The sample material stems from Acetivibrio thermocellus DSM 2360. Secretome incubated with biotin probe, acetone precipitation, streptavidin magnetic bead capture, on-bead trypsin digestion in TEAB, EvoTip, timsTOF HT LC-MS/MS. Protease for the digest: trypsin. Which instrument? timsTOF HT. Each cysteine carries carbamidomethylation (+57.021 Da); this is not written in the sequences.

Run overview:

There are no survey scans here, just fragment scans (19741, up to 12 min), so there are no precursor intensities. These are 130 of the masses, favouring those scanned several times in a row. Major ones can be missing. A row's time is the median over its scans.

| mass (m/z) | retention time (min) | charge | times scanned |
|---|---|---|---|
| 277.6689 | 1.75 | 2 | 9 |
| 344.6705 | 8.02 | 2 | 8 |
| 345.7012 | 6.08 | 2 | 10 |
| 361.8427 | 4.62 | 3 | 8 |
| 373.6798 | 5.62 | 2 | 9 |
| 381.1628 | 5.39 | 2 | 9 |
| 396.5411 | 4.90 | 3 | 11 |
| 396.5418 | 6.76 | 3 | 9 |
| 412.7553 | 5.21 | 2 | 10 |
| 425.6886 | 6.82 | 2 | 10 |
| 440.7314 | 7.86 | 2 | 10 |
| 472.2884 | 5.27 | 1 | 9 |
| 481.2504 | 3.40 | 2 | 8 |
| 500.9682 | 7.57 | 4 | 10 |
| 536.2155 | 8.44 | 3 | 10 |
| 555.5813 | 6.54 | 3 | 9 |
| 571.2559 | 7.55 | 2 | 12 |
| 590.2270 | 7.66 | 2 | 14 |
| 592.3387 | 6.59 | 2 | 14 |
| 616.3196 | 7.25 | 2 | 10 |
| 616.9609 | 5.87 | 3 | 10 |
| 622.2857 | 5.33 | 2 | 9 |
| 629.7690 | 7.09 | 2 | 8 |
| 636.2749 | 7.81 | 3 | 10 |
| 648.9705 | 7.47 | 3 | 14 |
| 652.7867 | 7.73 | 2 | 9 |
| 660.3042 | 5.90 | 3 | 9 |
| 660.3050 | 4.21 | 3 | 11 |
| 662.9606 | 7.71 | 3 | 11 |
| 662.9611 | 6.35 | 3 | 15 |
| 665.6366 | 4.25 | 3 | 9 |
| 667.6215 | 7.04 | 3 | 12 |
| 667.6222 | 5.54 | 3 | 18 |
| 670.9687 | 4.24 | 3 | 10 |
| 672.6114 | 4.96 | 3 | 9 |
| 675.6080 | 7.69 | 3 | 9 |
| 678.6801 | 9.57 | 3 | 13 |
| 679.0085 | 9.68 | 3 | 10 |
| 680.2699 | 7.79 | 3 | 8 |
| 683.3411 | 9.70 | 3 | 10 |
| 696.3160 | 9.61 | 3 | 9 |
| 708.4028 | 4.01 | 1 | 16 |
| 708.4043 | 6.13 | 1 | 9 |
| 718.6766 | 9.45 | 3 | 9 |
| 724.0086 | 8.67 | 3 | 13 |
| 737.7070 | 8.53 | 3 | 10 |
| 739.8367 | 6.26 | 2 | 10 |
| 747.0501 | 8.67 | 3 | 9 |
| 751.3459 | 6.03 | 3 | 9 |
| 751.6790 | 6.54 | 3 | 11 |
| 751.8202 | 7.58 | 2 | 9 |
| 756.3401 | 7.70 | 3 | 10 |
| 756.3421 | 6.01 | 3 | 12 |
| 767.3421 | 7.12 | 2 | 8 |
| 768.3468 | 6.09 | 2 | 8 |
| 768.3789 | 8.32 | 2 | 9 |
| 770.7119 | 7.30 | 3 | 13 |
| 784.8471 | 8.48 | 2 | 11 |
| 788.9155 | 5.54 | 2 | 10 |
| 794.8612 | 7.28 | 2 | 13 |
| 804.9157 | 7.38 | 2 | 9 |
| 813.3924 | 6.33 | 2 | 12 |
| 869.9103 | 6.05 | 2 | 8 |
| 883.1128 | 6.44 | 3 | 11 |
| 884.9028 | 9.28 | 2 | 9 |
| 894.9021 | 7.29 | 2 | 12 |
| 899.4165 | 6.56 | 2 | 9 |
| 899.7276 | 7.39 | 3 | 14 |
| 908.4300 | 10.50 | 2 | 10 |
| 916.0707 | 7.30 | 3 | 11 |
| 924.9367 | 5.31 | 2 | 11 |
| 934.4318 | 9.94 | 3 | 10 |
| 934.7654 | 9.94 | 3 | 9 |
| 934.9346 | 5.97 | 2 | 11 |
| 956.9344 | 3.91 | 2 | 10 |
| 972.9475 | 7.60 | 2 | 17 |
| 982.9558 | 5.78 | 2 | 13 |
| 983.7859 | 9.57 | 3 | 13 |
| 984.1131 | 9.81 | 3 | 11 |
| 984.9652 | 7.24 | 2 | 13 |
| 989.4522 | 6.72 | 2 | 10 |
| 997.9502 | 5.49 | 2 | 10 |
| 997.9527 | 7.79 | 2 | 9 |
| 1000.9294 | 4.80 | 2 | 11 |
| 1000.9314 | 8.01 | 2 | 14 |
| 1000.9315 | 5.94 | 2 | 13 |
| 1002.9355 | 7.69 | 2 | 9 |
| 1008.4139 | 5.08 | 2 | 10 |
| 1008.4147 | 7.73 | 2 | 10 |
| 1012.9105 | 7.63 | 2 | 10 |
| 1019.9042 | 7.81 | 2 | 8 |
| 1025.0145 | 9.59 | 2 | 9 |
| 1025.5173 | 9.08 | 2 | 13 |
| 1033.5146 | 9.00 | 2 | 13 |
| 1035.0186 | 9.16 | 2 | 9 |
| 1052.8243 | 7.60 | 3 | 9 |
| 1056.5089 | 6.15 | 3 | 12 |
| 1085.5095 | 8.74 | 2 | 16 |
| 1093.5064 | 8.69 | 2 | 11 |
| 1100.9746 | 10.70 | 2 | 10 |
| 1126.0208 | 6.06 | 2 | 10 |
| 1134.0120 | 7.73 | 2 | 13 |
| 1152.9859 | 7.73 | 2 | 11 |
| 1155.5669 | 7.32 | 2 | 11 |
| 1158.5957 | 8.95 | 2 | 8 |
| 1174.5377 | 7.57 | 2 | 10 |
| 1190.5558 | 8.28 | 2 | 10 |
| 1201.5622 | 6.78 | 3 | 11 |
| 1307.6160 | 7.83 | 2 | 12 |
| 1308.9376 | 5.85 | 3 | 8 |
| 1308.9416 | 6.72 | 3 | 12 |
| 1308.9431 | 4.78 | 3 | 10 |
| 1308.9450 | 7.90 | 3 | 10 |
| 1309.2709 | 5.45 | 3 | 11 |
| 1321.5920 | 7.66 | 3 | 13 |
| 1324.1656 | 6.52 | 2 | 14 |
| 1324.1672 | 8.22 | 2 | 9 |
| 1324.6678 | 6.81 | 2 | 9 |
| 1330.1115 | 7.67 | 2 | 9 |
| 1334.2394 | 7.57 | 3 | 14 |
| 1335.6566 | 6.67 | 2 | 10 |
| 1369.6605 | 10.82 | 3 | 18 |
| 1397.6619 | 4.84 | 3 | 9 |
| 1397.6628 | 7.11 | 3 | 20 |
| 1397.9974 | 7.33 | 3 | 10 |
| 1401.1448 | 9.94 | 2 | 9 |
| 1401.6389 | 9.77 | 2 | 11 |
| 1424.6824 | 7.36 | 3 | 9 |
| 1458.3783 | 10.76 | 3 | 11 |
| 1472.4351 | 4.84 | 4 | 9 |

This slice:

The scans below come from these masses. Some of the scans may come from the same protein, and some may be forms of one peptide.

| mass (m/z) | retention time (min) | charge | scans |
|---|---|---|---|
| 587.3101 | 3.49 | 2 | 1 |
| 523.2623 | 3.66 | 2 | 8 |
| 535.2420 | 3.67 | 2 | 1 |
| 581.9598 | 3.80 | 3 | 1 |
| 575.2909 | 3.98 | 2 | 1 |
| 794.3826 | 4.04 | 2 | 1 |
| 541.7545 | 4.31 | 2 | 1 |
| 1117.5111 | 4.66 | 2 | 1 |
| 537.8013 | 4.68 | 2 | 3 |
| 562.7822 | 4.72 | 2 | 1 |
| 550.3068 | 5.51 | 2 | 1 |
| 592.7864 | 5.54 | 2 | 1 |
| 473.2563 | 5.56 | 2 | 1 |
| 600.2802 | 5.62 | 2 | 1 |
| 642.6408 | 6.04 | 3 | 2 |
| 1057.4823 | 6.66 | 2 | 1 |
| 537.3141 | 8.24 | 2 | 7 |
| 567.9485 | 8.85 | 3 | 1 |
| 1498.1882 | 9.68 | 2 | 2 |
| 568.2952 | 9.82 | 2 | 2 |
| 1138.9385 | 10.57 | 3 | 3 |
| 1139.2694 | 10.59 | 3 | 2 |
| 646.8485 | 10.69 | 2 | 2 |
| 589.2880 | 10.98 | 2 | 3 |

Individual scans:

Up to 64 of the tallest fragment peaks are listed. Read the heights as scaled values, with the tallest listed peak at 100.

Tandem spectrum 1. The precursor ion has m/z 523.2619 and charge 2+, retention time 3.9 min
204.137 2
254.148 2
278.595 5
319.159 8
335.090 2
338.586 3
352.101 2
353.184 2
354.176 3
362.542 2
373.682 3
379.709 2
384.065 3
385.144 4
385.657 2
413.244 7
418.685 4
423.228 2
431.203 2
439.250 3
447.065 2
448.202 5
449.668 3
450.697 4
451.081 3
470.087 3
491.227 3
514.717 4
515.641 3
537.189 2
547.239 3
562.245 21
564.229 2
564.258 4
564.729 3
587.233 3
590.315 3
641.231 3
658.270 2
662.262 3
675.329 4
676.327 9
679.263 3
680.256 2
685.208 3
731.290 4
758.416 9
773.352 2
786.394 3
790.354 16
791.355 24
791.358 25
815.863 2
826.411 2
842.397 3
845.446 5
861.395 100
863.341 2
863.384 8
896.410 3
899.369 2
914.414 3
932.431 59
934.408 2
Assignment: IAADLNEDGK, probability 99%
Source protein: Beta-xylanase (Cthe_1838, A3DGI0)
Assignments:
- y2, 204.137
- y3, 319.159
- b4-18, 353.184
- y8^2+, 431.203
- y4, 448.202
- y5, 562.245
- y6, 675.329
- y7, 790.354
- b8, 842.397
- y8, 861.395
- y9-18, 914.414
- y9, 932.431

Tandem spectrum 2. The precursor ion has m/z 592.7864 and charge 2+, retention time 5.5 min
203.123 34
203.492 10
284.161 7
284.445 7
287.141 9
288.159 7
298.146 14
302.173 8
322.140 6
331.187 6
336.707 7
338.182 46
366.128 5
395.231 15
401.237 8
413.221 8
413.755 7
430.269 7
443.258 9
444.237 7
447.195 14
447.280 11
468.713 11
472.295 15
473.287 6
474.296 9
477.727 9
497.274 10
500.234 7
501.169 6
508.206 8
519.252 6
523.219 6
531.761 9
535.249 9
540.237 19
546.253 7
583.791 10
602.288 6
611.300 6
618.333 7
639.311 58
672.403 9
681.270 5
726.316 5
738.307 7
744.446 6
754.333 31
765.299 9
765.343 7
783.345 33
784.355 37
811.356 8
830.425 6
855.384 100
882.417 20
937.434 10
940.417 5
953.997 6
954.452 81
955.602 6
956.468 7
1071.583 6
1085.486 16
Assignment: VMVTDVSDYR, probability 99%
Source protein: Alcohol dehydrogenase GroES domain protein (Cthe_0388, A3DCE7)
Assignments:
- a2, 203.123
- y2, 338.182
- int(SDY), 366.128
- b4-18, 413.221
- y8^2+, 477.727
- y4-17, 523.219
- y4, 540.237
- b5, 546.253
- precursor-18^2+, 583.791
- y5, 639.311
- y6, 754.333
- y7, 855.384
- y8-17, 937.434
- y8, 954.452
- y9, 1085.486

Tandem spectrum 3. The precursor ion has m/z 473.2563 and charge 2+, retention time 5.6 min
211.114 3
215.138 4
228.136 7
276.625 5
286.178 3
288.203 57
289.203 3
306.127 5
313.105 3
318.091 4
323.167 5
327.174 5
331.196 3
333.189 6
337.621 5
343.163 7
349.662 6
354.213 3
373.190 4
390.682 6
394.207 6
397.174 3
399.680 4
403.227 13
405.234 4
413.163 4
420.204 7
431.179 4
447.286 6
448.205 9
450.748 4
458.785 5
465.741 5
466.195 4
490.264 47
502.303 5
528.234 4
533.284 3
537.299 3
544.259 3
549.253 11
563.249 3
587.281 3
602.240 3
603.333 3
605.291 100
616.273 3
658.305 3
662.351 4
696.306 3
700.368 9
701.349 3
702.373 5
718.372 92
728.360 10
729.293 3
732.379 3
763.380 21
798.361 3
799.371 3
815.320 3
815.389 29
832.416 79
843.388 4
Assignment: INIDSDLR, probability 99%
Source protein: Fructose-bisphosphate aldolase (Cthe_0349, A3DCA8)
Assignments:
- b2, 228.136
- y2, 288.203
- int(DSD), 318.091
- int(NID), 343.163
- y3, 403.227
- int(IDSD), 431.179
- y4, 490.264
- y5-18, 587.281
- y5, 605.291
- b6, 658.305
- y6-18, 700.368
- y6-17, 701.349
- y6, 718.372
- y7-17, 815.389
- y7, 832.416

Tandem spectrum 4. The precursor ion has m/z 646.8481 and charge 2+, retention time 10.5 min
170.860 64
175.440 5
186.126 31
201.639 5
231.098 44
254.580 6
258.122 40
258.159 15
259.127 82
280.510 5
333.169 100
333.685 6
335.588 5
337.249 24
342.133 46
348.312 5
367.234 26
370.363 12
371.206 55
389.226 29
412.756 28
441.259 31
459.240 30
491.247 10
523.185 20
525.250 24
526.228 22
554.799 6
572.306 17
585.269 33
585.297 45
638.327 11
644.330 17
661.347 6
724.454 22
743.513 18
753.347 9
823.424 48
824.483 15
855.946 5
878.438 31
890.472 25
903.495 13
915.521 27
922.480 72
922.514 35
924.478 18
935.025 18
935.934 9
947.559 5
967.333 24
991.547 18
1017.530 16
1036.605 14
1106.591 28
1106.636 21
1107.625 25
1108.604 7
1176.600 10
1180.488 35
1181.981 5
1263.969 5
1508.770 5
Assignment: WAIVTEFIEGK, probability 90%
Source protein: Aminoglycoside phosphotransferase (Cthe_0424, A3DCI3)
Assignments:
- b2, 258.122
- y3, 333.169
- b3, 371.206
- precursor-17^2+, 638.327
- y7, 823.424
- y8, 922.480
- y10, 1106.591

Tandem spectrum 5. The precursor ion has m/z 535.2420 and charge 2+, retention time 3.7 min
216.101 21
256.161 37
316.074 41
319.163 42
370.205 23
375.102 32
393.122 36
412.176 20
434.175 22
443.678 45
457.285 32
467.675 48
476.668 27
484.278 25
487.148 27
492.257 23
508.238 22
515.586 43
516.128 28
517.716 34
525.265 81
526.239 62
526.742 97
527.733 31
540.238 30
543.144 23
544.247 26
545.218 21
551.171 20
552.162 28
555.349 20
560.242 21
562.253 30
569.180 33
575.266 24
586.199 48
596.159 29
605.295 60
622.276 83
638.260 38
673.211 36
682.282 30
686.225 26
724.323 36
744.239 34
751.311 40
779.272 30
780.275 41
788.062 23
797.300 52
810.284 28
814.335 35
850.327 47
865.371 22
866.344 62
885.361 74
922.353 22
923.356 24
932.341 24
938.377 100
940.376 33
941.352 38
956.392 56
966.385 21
Relative to scan 1, the neutral mass is about 23.96 Da heavier. Shared peaks include scan 1's y3 and y5. Moved by the same mass: that scan's b8 to 866.344, y8 to 885.361, y9 to 956.392.
Assignment: IAADLNEDGK and an aluminium ion in place of three protons (+23.958 Da), position not fixed by the fragments, probability 90%
Source protein: Beta-xylanase (Cthe_1838, A3DGI0)
Assignments:
- b3, 256.161
- y3, 319.163
- y8-18^2+, 434.175
- b5, 508.238
- precursor-18^2+, 526.239
- y5-17, 545.218
- y5, 562.253
- b6, 622.276
- b7, 751.311
- y7-17, 797.300
- b8, 866.344
- y8, 885.361
- b9, 923.356
- y9-18, 938.377
- y9, 956.392

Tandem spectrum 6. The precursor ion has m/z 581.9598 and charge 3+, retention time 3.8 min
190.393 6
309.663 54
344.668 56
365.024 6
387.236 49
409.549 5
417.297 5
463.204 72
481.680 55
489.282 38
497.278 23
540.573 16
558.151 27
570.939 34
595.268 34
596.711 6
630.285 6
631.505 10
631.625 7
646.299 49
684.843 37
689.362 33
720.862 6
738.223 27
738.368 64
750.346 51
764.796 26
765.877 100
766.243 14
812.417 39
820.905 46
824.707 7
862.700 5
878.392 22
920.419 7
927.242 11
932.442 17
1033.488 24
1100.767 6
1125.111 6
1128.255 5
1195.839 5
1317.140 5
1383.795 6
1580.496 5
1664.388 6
Assignment: NVGAQLQTDQAEADKR, probability 90%
Source protein: Flotillin-like protein FloA (floA, A3DDR3)
Assignments:
- y5^2+, 309.663
- y4, 489.282
- y6, 689.362
- y14^2+, 765.877
- b8, 812.417
- y8, 932.442
- y9, 1033.488

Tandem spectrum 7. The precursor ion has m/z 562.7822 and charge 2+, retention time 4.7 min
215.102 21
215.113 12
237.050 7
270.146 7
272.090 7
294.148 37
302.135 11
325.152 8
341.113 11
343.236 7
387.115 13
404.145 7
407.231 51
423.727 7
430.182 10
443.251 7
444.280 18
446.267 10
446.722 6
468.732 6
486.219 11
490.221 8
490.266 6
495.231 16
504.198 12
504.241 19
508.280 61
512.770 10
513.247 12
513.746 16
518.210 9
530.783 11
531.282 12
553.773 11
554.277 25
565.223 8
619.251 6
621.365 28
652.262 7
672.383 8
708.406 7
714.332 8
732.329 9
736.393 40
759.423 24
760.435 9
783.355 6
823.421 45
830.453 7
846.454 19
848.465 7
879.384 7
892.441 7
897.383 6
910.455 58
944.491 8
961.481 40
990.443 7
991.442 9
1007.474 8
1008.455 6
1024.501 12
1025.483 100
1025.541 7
Assignment: VN(+0.98)SSDLTLM(+15.99)K, probability 99%
Source protein: Beta-xylanase (Cthe_1838, A3DGI0)
Assignments:
- b2, 215.102
- y2, 294.148
- b3, 302.135
- y3-64, 343.236
- y3, 407.231
- int(DLTL), 443.251
- y4-64, 444.280
- y8-18^2+, 446.722
- y4-18, 490.266
- b5, 504.198
- y9-18^2+, 504.241
- y4, 508.280
- y9^2+, 513.247
- precursor-64^2+, 530.783
- precursor-64^2+ isotope, 531.282
- precursor-18^2+, 553.773
- y5, 621.365
- y6, 736.393
- y7-64, 759.423
- y7, 823.421
- y8-64, 846.454
- y8-18, 892.441
- y8, 910.455
- y9-64, 961.481
- y9-18, 1007.474
- y9-17, 1008.455
- y9, 1025.483

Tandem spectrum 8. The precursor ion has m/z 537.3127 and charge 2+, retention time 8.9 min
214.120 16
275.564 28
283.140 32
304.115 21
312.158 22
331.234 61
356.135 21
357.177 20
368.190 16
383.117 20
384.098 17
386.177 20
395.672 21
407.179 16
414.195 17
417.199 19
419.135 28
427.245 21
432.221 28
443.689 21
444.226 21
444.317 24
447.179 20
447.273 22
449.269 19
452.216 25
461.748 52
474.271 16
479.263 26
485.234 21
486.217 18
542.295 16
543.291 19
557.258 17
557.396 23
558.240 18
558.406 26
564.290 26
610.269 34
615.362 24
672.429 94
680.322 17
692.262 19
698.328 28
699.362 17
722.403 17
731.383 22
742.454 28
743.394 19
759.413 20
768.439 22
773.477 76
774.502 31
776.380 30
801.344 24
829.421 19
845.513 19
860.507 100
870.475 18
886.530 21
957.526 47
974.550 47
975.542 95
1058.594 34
Assignment: VNSTDLLALK, probability 99%
Source protein: Beta-xylanase (Cthe_1838, A3DGI0)
Assignments:
- b2, 214.120
- b3-18, 283.140
- int(STD), 304.115
- y3, 331.234
- int(STDL), 417.199
- y4, 444.317
- y9-17^2+, 479.263
- y5, 557.396
- y6, 672.429
- b7, 743.394
- y7, 773.477
- y8, 860.507
- y9-17, 957.526
- y9, 974.550

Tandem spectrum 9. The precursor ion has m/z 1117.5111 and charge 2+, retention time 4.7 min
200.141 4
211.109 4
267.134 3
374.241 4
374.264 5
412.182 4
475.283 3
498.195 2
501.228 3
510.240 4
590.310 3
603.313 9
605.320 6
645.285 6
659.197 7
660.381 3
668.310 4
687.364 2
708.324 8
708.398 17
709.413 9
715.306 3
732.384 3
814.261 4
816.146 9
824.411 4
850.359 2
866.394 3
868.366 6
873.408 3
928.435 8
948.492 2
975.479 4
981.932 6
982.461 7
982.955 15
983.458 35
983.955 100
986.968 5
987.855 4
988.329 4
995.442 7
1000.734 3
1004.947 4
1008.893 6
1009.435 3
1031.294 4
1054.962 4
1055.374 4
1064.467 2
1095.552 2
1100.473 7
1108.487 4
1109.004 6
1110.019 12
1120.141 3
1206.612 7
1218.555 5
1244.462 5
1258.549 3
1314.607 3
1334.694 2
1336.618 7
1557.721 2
Assignment: QVSTDNSAVNNEENAADTLNK, probability 90%
Source protein: Translation initiation factor IF-2 (infB, A3DE44)
Assignments:
- a2, 200.141
- b2-17, 211.109
- y3, 374.241
- y4, 475.283
- y5, 590.310
- b6, 645.285
- y7, 732.384
- y9, 975.479
- y19-17^2+, 995.442
- precursor-18^2+, 1108.487
- precursor-17^2+, 1109.004
- y11, 1218.555
- y12-18, 1314.607

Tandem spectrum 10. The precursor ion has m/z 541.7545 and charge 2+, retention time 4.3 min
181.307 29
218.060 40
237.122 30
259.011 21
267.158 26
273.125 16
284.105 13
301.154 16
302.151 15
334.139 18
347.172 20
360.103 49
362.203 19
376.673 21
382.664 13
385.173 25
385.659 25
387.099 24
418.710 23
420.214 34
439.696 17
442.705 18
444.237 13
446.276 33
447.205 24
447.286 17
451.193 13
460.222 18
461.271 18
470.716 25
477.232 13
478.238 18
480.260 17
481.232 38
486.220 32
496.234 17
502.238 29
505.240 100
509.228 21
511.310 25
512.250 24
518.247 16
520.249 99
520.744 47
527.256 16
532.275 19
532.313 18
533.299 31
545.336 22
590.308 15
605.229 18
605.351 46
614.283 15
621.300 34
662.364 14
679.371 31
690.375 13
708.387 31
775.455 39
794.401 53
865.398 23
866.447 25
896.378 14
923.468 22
Assignment: CGADFAVNTK, probability 90%
Source protein: Alcohol dehydrogenase GroES domain protein (Cthe_0388, A3DCE7)
Assignments:
- b2, 218.060
- y3, 362.203
- y4-17, 444.237
- y4, 461.271
- y5, 532.313
- y6, 679.371
- y7, 794.401

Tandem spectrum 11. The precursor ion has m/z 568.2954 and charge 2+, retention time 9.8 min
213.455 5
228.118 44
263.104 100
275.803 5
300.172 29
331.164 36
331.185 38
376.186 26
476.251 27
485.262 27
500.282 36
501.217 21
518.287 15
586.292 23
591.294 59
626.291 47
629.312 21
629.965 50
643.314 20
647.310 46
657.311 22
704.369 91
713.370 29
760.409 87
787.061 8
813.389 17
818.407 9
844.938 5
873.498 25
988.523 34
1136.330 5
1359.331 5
Assignment: FDILEEIEK, probability 99%
Source protein: Fructose-bisphosphate aldolase (Cthe_0349, A3DCA8)
Assignments:
- b2, 263.104
- b3, 376.186
- int(ILEE), 485.262
- y4, 518.287
- y5-18, 629.312
- y6, 760.409
- y7, 873.498
- y8, 988.523

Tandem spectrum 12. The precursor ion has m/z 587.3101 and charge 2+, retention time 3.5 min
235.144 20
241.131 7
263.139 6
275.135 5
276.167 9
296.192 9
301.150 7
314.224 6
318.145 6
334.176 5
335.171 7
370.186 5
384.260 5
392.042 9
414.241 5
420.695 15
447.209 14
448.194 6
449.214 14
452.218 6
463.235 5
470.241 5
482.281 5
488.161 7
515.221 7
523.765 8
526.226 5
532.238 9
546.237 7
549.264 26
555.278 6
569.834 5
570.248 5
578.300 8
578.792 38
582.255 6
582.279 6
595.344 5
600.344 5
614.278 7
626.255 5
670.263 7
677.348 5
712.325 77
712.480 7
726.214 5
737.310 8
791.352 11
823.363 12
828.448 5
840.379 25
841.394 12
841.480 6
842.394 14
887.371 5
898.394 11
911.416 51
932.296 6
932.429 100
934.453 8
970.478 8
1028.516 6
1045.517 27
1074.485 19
Assignment: KIAADLNEDGK, probability 60% or other, probability 40%
Source protein: Beta-xylanase (Cthe_1838, A3DGI0), if the peptide is right
Assignments:
- b3-17, 296.192
- y3-18, 301.150
- b4, 384.260
- precursor-18^2+, 578.300
- precursor-17^2+, 578.792
- b6-17, 595.344
- y9, 932.429
- b9, 970.478
- y10, 1045.517

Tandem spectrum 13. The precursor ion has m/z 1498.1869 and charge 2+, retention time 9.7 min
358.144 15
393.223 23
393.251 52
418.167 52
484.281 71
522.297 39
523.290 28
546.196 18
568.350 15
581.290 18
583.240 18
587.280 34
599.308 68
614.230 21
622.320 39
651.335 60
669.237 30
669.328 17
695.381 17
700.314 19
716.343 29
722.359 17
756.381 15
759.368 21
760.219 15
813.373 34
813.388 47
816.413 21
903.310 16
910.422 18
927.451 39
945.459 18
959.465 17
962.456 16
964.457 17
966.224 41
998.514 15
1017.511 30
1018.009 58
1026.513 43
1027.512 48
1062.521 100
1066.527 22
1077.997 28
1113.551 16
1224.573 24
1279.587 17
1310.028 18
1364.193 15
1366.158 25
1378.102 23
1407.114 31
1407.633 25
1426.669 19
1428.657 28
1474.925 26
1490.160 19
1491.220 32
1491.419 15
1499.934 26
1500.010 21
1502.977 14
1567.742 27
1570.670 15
Assignment: LAGIEDDVNVSEADAAFTDPDQAEEFVK, probability 90%
Source protein: Fructose-bisphosphate aldolase (Cthe_0349, A3DCA8)
Assignments:
- y3, 393.251
- b5, 484.281
- y4, 522.297
- b6-18, 581.290
- b6, 599.308
- y5, 651.335
- b8, 813.388
- b9-17, 910.422
- b9, 927.451
- b10, 1026.513
- b10 isotope, 1027.512
- y9, 1062.521
- b11, 1113.551
- b12-18, 1224.573
- y12-18, 1407.633
- b14, 1428.657
- y14, 1567.742

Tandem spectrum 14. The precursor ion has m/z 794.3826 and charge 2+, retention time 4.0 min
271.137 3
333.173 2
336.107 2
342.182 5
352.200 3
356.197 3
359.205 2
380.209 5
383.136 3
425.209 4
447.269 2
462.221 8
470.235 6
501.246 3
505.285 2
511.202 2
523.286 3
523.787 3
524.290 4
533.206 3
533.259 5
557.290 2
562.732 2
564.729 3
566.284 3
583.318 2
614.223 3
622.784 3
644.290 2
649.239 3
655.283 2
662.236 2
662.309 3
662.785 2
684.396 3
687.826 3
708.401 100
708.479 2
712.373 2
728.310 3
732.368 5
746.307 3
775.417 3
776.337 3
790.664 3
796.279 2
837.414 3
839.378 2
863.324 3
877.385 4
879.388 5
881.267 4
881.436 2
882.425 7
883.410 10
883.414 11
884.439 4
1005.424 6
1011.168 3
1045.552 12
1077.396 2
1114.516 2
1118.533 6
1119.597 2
Against scan 6, this peptide measures about 156.11 Da lighter. Shifted by that mass, divided by the ion's charge: that scan's y4 to 333.173 (y3 here), y6 to 533.259 (y5 here), y8 to 776.337 (y7 here), y9 to 877.385 (y8 here), y14^2+ to 687.826 (y13^2+ here).
Assignment: NVGAQLQTDQAEADK, probability 99%
Source protein: Flotillin-like protein FloA (floA, A3DDR3)
Assignments:
- b3, 271.137
- y3, 333.173
- b4, 342.182
- y4, 462.221
- b5, 470.235
- y5, 533.259
- b6-17, 566.284
- b6, 583.318
- y6-17, 644.290
- y13^2+, 687.826
- y7, 776.337
- y8, 877.385
- y10, 1118.533

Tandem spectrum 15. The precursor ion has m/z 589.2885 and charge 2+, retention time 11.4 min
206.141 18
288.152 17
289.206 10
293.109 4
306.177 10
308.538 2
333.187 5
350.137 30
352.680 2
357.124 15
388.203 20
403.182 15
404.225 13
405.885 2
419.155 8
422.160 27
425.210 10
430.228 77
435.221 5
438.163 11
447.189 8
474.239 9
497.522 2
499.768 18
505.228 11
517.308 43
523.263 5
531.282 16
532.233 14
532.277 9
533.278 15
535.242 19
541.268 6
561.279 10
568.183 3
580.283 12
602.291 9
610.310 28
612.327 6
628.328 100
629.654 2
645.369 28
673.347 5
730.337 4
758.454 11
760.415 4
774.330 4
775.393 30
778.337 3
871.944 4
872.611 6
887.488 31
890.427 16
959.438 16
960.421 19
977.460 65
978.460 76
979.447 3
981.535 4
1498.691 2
Assignment: SISDFPTPEGK, probability 99%
Source protein: Beta-xylanase (Cthe_1838, A3DGI0)
Assignments:
- b3, 288.152
- int(SDF), 350.137
- y7^2+, 388.203
- b4, 403.182
- y4, 430.228
- int(SDFP), 447.189
- y5, 531.282
- b5-18, 532.233
- precursor-18^2+, 580.283
- y6-18, 610.310
- y6, 628.328
- b7-18, 730.337
- y7, 775.393
- y8, 890.427
- y9-18, 959.438
- y9-17, 960.421
- y9, 977.460
- y9 isotope, 978.460

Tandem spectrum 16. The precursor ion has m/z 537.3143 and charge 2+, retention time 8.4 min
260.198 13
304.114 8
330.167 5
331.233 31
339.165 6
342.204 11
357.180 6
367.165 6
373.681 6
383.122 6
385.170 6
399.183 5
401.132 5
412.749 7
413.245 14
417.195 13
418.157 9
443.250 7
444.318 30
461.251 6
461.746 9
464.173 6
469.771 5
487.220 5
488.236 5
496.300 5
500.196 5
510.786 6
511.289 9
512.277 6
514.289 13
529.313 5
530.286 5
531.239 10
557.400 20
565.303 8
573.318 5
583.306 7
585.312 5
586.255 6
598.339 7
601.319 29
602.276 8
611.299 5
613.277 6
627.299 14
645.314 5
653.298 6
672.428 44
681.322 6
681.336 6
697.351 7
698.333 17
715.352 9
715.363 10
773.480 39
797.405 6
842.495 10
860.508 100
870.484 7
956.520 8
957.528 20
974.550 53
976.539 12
Same precursor as scan 8 and at about the same time. Shared peaks include that scan's y3, y4, y5, y6, y7, y8 and y9.
Assignment: VNSTDLLALK, probability 99%
Source protein: Beta-xylanase (Cthe_1838, A3DGI0)
Assignments:
- y2, 260.198
- int(STD), 304.114
- int(TDL), 330.167
- y3, 331.233
- int(DLL), 342.204
- b4-17, 385.170
- int(STDL), 417.195
- int(NSTD), 418.157
- int(TDLL), 443.250
- y4, 444.318
- b5-17, 500.196
- y5, 557.400
- b6-17, 613.277
- y6, 672.428
- y7, 773.480
- b8-17, 797.405
- y8-18, 842.495
- y8, 860.508
- y9-17, 957.528
- y9, 974.550

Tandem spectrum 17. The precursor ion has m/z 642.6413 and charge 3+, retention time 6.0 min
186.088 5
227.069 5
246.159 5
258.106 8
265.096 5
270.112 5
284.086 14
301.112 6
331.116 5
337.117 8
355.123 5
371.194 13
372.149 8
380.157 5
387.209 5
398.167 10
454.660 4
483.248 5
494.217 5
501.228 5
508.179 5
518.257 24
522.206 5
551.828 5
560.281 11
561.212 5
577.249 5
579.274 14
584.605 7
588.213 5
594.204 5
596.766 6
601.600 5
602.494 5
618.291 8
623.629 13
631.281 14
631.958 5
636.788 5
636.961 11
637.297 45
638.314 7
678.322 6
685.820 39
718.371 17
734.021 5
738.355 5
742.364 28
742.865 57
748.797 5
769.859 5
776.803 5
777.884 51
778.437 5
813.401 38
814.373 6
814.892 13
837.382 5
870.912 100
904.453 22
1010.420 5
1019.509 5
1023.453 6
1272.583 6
Assignment: GQDAAIVDHDWTVNEAGK, probability 90%
Source protein: Beta-xylanase (Cthe_2590, A3DIL1)
Assignments:
- b2, 186.088
- int(DAA), 258.106
- b3-17, 284.086
- b3, 301.112
- b4-17, 355.123
- int(DAAI), 371.194
- b4, 372.149
- y5-17, 501.228
- y5, 518.257
- y17^3+, 623.629
- precursor-17^3+, 636.961
- b7-17, 638.314
- y12^2+, 685.820
- y7, 718.371
- y13^2+, 742.364
- y14^2+, 777.884
- y15^2+, 813.401
- y16^2+, 870.912
- y8, 904.453

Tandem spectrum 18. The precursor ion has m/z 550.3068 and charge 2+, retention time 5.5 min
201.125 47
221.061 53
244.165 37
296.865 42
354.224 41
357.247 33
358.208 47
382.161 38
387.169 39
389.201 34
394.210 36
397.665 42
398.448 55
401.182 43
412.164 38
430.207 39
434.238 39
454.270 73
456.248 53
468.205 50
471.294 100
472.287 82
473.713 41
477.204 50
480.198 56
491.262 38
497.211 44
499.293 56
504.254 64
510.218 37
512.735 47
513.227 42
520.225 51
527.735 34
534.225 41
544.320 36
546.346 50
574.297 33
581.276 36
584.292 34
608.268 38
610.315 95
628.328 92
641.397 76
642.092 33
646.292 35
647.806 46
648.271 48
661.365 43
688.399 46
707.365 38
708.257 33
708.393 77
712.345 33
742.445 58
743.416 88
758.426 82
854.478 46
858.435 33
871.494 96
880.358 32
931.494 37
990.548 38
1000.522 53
Assignment: VEETGLNIPK, probability 99%
Source protein: Aminoglycoside phosphotransferase (Cthe_0424, A3DCI3)
Assignments:
- a2, 201.125
- y2, 244.165
- y3, 357.247
- y4-17, 454.270
- y4, 471.294
- y6, 641.397
- y7, 742.445
- y8-17, 854.478
- y8, 871.494
- y9, 1000.522

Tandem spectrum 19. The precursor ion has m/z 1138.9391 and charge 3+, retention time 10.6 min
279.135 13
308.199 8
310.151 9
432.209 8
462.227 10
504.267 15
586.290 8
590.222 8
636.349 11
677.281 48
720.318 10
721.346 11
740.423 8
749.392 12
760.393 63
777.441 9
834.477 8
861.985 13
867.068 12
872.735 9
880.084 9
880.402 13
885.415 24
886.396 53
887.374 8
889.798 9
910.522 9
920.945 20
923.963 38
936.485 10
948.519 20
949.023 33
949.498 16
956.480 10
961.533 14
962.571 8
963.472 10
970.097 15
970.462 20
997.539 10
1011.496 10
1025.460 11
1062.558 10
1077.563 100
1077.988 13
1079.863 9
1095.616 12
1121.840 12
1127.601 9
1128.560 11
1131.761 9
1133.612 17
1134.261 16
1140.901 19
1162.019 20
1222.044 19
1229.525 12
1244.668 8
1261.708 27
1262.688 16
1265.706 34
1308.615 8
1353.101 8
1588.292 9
Assignment: AKPAFYAIVNSVPPLPTEPPVQVIPGDVNGDGR, probability 60% or other, probability 40%
Source protein: Beta-xylanase (Cthe_1838, A3DGI0), if the peptide is right
Assignments:
- b7, 749.392
- y15^2+, 760.393
- y9, 886.396
- y18^2+, 923.963
- b18^2+, 948.519
- b18^2+ isotope, 949.023
- b9, 961.533
- y21^2+, 1077.563
- b12-17, 1244.668
- b12, 1261.708

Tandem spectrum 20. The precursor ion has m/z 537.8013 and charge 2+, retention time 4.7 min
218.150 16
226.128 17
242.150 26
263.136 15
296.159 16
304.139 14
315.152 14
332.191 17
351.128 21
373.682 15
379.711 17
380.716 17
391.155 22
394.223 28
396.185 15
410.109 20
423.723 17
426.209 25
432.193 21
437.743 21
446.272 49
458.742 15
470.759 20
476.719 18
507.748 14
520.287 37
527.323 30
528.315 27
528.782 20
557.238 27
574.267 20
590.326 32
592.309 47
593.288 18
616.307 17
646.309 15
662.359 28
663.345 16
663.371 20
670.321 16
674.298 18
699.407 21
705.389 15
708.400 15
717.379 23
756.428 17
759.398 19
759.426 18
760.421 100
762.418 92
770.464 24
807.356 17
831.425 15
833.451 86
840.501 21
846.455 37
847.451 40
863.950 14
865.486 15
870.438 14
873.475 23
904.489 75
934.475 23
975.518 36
Assignment: VAAAGINM(+15.99)IAK, probability 99%
Source protein: H+transporting two-sector ATPase C subunit (Cthe_2263, A3DHN6)
Assignments:
- y2, 218.150
- b3, 242.150
- int(GINM(+15.99)), 432.193
- y5-64, 528.315
- y5, 592.309
- y6, 705.389
- y7, 762.418
- y8, 833.451
- y9, 904.489
- y10, 975.518

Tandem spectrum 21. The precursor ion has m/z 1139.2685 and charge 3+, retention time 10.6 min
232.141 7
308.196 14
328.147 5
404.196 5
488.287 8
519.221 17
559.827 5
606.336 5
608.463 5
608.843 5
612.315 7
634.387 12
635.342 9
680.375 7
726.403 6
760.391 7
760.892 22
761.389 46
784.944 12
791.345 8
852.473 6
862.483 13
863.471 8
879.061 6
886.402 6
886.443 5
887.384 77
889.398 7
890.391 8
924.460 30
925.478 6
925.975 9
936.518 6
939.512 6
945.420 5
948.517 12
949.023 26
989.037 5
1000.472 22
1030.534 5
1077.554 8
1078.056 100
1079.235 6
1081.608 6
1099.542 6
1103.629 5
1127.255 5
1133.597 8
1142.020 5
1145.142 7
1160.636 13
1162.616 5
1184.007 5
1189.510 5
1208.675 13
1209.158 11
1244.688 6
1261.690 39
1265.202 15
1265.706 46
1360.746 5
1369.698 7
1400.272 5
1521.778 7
Assignment: AKPAFYAIVNSVPPLPTEPPVQVIPGDVN(+0.98)GDGR, probability 90%
Source protein: Beta-xylanase (Cthe_1838, A3DGI0)
Assignments:
- y2, 232.141
- int(PPL), 308.196
- int(PTE), 328.147
- y4, 404.196
- y5, 519.221
- int(PPLPTE), 635.342
- y15^2+, 760.892
- b15^2+, 784.944
- b8, 862.483
- y9, 887.384
- y18^2+, 924.460
- b18-18^2+, 939.512
- b18^2+, 948.517
- b18^2+ isotope, 949.023
- y10, 1000.472
- y21^2+, 1078.056
- y11, 1099.542
- precursor-17^3+, 1133.597
- b11, 1162.616
- b23^2+, 1208.675
- b12-17, 1244.688
- b12, 1261.690
- b24^2+, 1265.202
- y27^2+, 1369.698

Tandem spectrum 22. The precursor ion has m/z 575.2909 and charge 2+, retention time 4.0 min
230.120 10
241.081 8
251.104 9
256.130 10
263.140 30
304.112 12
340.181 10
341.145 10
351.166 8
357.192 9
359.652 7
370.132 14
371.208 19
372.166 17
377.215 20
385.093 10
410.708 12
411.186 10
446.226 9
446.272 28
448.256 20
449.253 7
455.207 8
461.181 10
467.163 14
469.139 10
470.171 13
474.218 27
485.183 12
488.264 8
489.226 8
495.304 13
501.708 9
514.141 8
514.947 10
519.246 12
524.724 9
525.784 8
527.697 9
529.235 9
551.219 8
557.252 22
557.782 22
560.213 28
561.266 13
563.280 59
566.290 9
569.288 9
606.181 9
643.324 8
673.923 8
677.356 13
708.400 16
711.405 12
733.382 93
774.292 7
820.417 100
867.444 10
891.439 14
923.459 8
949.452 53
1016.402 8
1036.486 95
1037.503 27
Assignment: ISESGLDATTR, probability 99%
Source protein: Aminoglycoside phosphotransferase (Cthe_0424, A3DCI3)
Assignments:
- int(SES), 304.112
- y3, 377.215
- y8^2+, 410.708
- a5, 446.226
- y4, 448.256
- b5, 474.218
- y5, 563.280
- precursor-18^2+, 566.290
- b6-18, 569.288
- y7, 733.382
- y8, 820.417
- y9, 949.452
- y10, 1036.486

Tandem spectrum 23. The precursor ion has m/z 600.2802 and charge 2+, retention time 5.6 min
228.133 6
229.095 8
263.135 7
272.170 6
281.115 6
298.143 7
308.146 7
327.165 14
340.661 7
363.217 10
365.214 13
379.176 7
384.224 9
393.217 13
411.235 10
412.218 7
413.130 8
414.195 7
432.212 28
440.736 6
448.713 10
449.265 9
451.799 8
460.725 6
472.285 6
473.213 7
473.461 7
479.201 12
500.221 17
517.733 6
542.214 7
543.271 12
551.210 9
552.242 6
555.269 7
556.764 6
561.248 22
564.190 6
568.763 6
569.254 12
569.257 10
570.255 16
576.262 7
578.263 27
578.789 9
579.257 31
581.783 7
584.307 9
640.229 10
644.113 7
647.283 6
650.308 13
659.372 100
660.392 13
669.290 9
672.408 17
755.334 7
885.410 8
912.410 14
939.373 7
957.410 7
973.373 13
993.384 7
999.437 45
Assignment: SISDFPTPEGK with a sodium ion in place of a proton (+21.982 Da) (unlocalised), probability 40% or other, probability 60%
Source protein: Beta-xylanase (Cthe_1838, A3DGI0), if the peptide is right
Assignments:
- y9^2+, 500.221
- y10^2+, 556.764
- y6, 650.308
- y8, 912.410
- y9, 999.437

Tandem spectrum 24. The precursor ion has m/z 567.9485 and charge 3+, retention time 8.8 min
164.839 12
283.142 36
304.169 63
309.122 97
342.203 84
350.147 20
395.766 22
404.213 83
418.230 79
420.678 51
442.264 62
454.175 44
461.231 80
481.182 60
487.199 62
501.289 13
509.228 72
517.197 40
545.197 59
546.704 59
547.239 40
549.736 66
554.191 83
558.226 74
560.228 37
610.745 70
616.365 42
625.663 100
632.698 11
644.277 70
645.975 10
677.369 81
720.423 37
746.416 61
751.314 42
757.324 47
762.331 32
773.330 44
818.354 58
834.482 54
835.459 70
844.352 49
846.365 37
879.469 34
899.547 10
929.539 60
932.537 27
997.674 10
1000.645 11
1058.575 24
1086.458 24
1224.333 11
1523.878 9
Assignment: HEDYVEAIELVEAGK, probability 90%
Source protein: Alcohol dehydrogenase GroES domain protein (Cthe_0388, A3DCE7)
Assignments:
- y4, 404.213
- b4, 545.197
- y6, 616.365
- b5, 644.277
- b7, 844.352
- y9, 929.539
- y10, 1058.575
- b9, 1086.458

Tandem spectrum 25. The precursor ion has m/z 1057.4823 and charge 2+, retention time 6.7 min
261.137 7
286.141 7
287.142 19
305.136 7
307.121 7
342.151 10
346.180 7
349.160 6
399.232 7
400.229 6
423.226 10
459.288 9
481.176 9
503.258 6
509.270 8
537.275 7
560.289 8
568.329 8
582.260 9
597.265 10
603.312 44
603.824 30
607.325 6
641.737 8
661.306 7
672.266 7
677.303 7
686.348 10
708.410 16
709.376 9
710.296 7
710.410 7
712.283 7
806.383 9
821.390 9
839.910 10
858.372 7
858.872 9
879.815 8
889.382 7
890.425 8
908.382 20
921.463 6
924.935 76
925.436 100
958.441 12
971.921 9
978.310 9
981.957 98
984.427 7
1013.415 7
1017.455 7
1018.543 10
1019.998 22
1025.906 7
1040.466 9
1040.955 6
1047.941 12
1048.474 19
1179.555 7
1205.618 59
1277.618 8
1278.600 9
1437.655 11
Assignment: ADVIYDCAGNNTTMEQAIK, probability 90%
Source protein: Alcohol dehydrogenase GroES domain protein (Cthe_0388, A3DCE7)
Assignments:
- b3, 286.141
- y4, 459.288
- b6, 677.303
- y15^2+, 858.372
- y15^2+ isotope, 858.872
- b8, 908.382
- y8, 921.463
- precursor-18^2+, 1048.474
- y12, 1277.618
- y13, 1437.655

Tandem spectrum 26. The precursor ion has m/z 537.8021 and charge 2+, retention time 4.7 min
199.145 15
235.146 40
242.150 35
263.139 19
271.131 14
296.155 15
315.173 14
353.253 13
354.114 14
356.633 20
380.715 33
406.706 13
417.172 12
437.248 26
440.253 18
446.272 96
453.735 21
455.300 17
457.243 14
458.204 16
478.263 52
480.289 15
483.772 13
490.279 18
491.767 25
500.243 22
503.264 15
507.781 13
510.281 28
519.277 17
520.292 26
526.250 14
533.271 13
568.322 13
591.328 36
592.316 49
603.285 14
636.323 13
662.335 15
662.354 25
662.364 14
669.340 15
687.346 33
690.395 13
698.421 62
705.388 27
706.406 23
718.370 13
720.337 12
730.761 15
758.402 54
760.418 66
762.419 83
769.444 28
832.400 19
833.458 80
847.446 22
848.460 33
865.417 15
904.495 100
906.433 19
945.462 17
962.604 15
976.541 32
The same precursor as scan 20 and at about the same time. Shared peaks include that scan's b3, y5, y7, y8 and y9.
Assignment: VAAAGINM(+15.99)IAK, probability 99%
Source protein: H+transporting two-sector ATPase C subunit (Cthe_2263, A3DHN6)
Assignments:
- b3, 242.150
- y5, 592.316
- y7-64, 698.421
- y7, 762.419
- y8, 833.458
- y9, 904.495

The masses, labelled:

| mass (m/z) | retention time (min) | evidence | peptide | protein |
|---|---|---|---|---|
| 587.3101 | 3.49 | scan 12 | KIAADLNEDGK (uncertain) | Beta-xylanase (A3DGI0), if the peptide is right |
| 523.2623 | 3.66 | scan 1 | IAADLNEDGK | Beta-xylanase (A3DGI0) |
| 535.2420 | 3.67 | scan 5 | IAADLNEDGK + an aluminium ion in place of three protons (+23.958 Da) (site open) | Beta-xylanase (A3DGI0) |
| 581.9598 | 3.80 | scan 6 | NVGAQLQTDQAEADKR | floA |
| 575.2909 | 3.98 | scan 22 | ISESGLDATTR | Aminoglycoside phosphotransferase (A3DCI3) |
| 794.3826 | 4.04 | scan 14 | NVGAQLQTDQAEADK | floA |
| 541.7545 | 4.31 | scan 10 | CGADFAVNTK | Alcohol dehydrogenase GroES domain protein (A3DCE7) |
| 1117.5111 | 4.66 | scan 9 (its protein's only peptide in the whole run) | QVSTDNSAVNNEENAADTLNK | infB (rests on one peptide) |
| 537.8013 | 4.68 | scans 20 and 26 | VAAAGINM(+15.99)IAK | H+transporting two-sector ATPase C subunit (A3DHN6) |
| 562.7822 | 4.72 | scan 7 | VN(+0.98)SSDLTLM(+15.99)K | Beta-xylanase (A3DGI0) |
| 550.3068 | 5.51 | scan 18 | VEETGLNIPK | Aminoglycoside phosphotransferase (A3DCI3) |
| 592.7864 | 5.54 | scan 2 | VMVTDVSDYR | Alcohol dehydrogenase GroES domain protein (A3DCE7) |
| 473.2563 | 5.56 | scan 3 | INIDSDLR | Fructose-bisphosphate aldolase (A3DCA8) |
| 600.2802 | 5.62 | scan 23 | SISDFPTPEGK plus a sodium ion in place of a proton (+21.982 Da), site not determined (only a guess) | Beta-xylanase (A3DGI0), if the peptide is right |
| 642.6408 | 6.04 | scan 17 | GQDAAIVDHDWTVNEAGK | Beta-xylanase (A3DIL1) |
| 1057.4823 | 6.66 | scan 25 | ADVIYDCAGNNTTMEQAIK | Alcohol dehydrogenase GroES domain protein (A3DCE7) |
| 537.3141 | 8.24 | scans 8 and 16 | VNSTDLLALK | Beta-xylanase (A3DGI0) |
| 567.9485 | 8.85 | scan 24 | HEDYVEAIELVEAGK | Alcohol dehydrogenase GroES domain protein (A3DCE7) |
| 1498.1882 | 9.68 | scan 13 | LAGIEDDVNVSEADAAFTDPDQAEEFVK | Fructose-bisphosphate aldolase (A3DCA8) |
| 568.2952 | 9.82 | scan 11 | FDILEEIEK | Fructose-bisphosphate aldolase (A3DCA8) |
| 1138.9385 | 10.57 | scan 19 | AKPAFYAIVNSVPPLPTEPPVQVIPGDVNGDGR (uncertain) | Beta-xylanase (A3DGI0), if the peptide is right |
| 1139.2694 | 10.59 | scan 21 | AKPAFYAIVNSVPPLPTEPPVQVIPGDVN(+0.98)GDGR | Beta-xylanase (A3DGI0) |
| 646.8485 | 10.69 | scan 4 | WAIVTEFIEGK | Aminoglycoside phosphotransferase (A3DCI3) |
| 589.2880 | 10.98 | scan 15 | SISDFPTPEGK | Beta-xylanase (A3DGI0) |

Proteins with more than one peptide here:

- Scans 1, 5, 7, 8, 15, 16 and 21: 5 peptides of Beta-xylanase (Cthe_1838, A3DGI0). These scans cover residues 534-576 and 582-612 of its 619 residues. Scans 12, 19 and 23 may belong here too.
- Scans 2, 10, 24 and 25: 4 peptides of Alcohol dehydrogenase GroES domain protein (Cthe_0388, A3DCE7). These scans cover residues 188-197, 204-213, 230-248 and 288-302 of its 344 residues.
- Scans 3, 11 and 13: 3 peptides of Fructose-bisphosphate aldolase (Cthe_0349, A3DCA8). These scans cover residues 138-165, 193-201 and 253-260 of its 309 residues.
- Scans 4, 18 and 22: 3 peptides of Aminoglycoside phosphotransferase (Cthe_0424, A3DCI3). These scans cover residues 45-54, 65-75 and 121-131 of its 249 residues.
- Scans 6 and 14: 2 peptides of Flotillin-like protein FloA (floA, A3DDR3). These scans cover residues 228-243 of its 329 residues.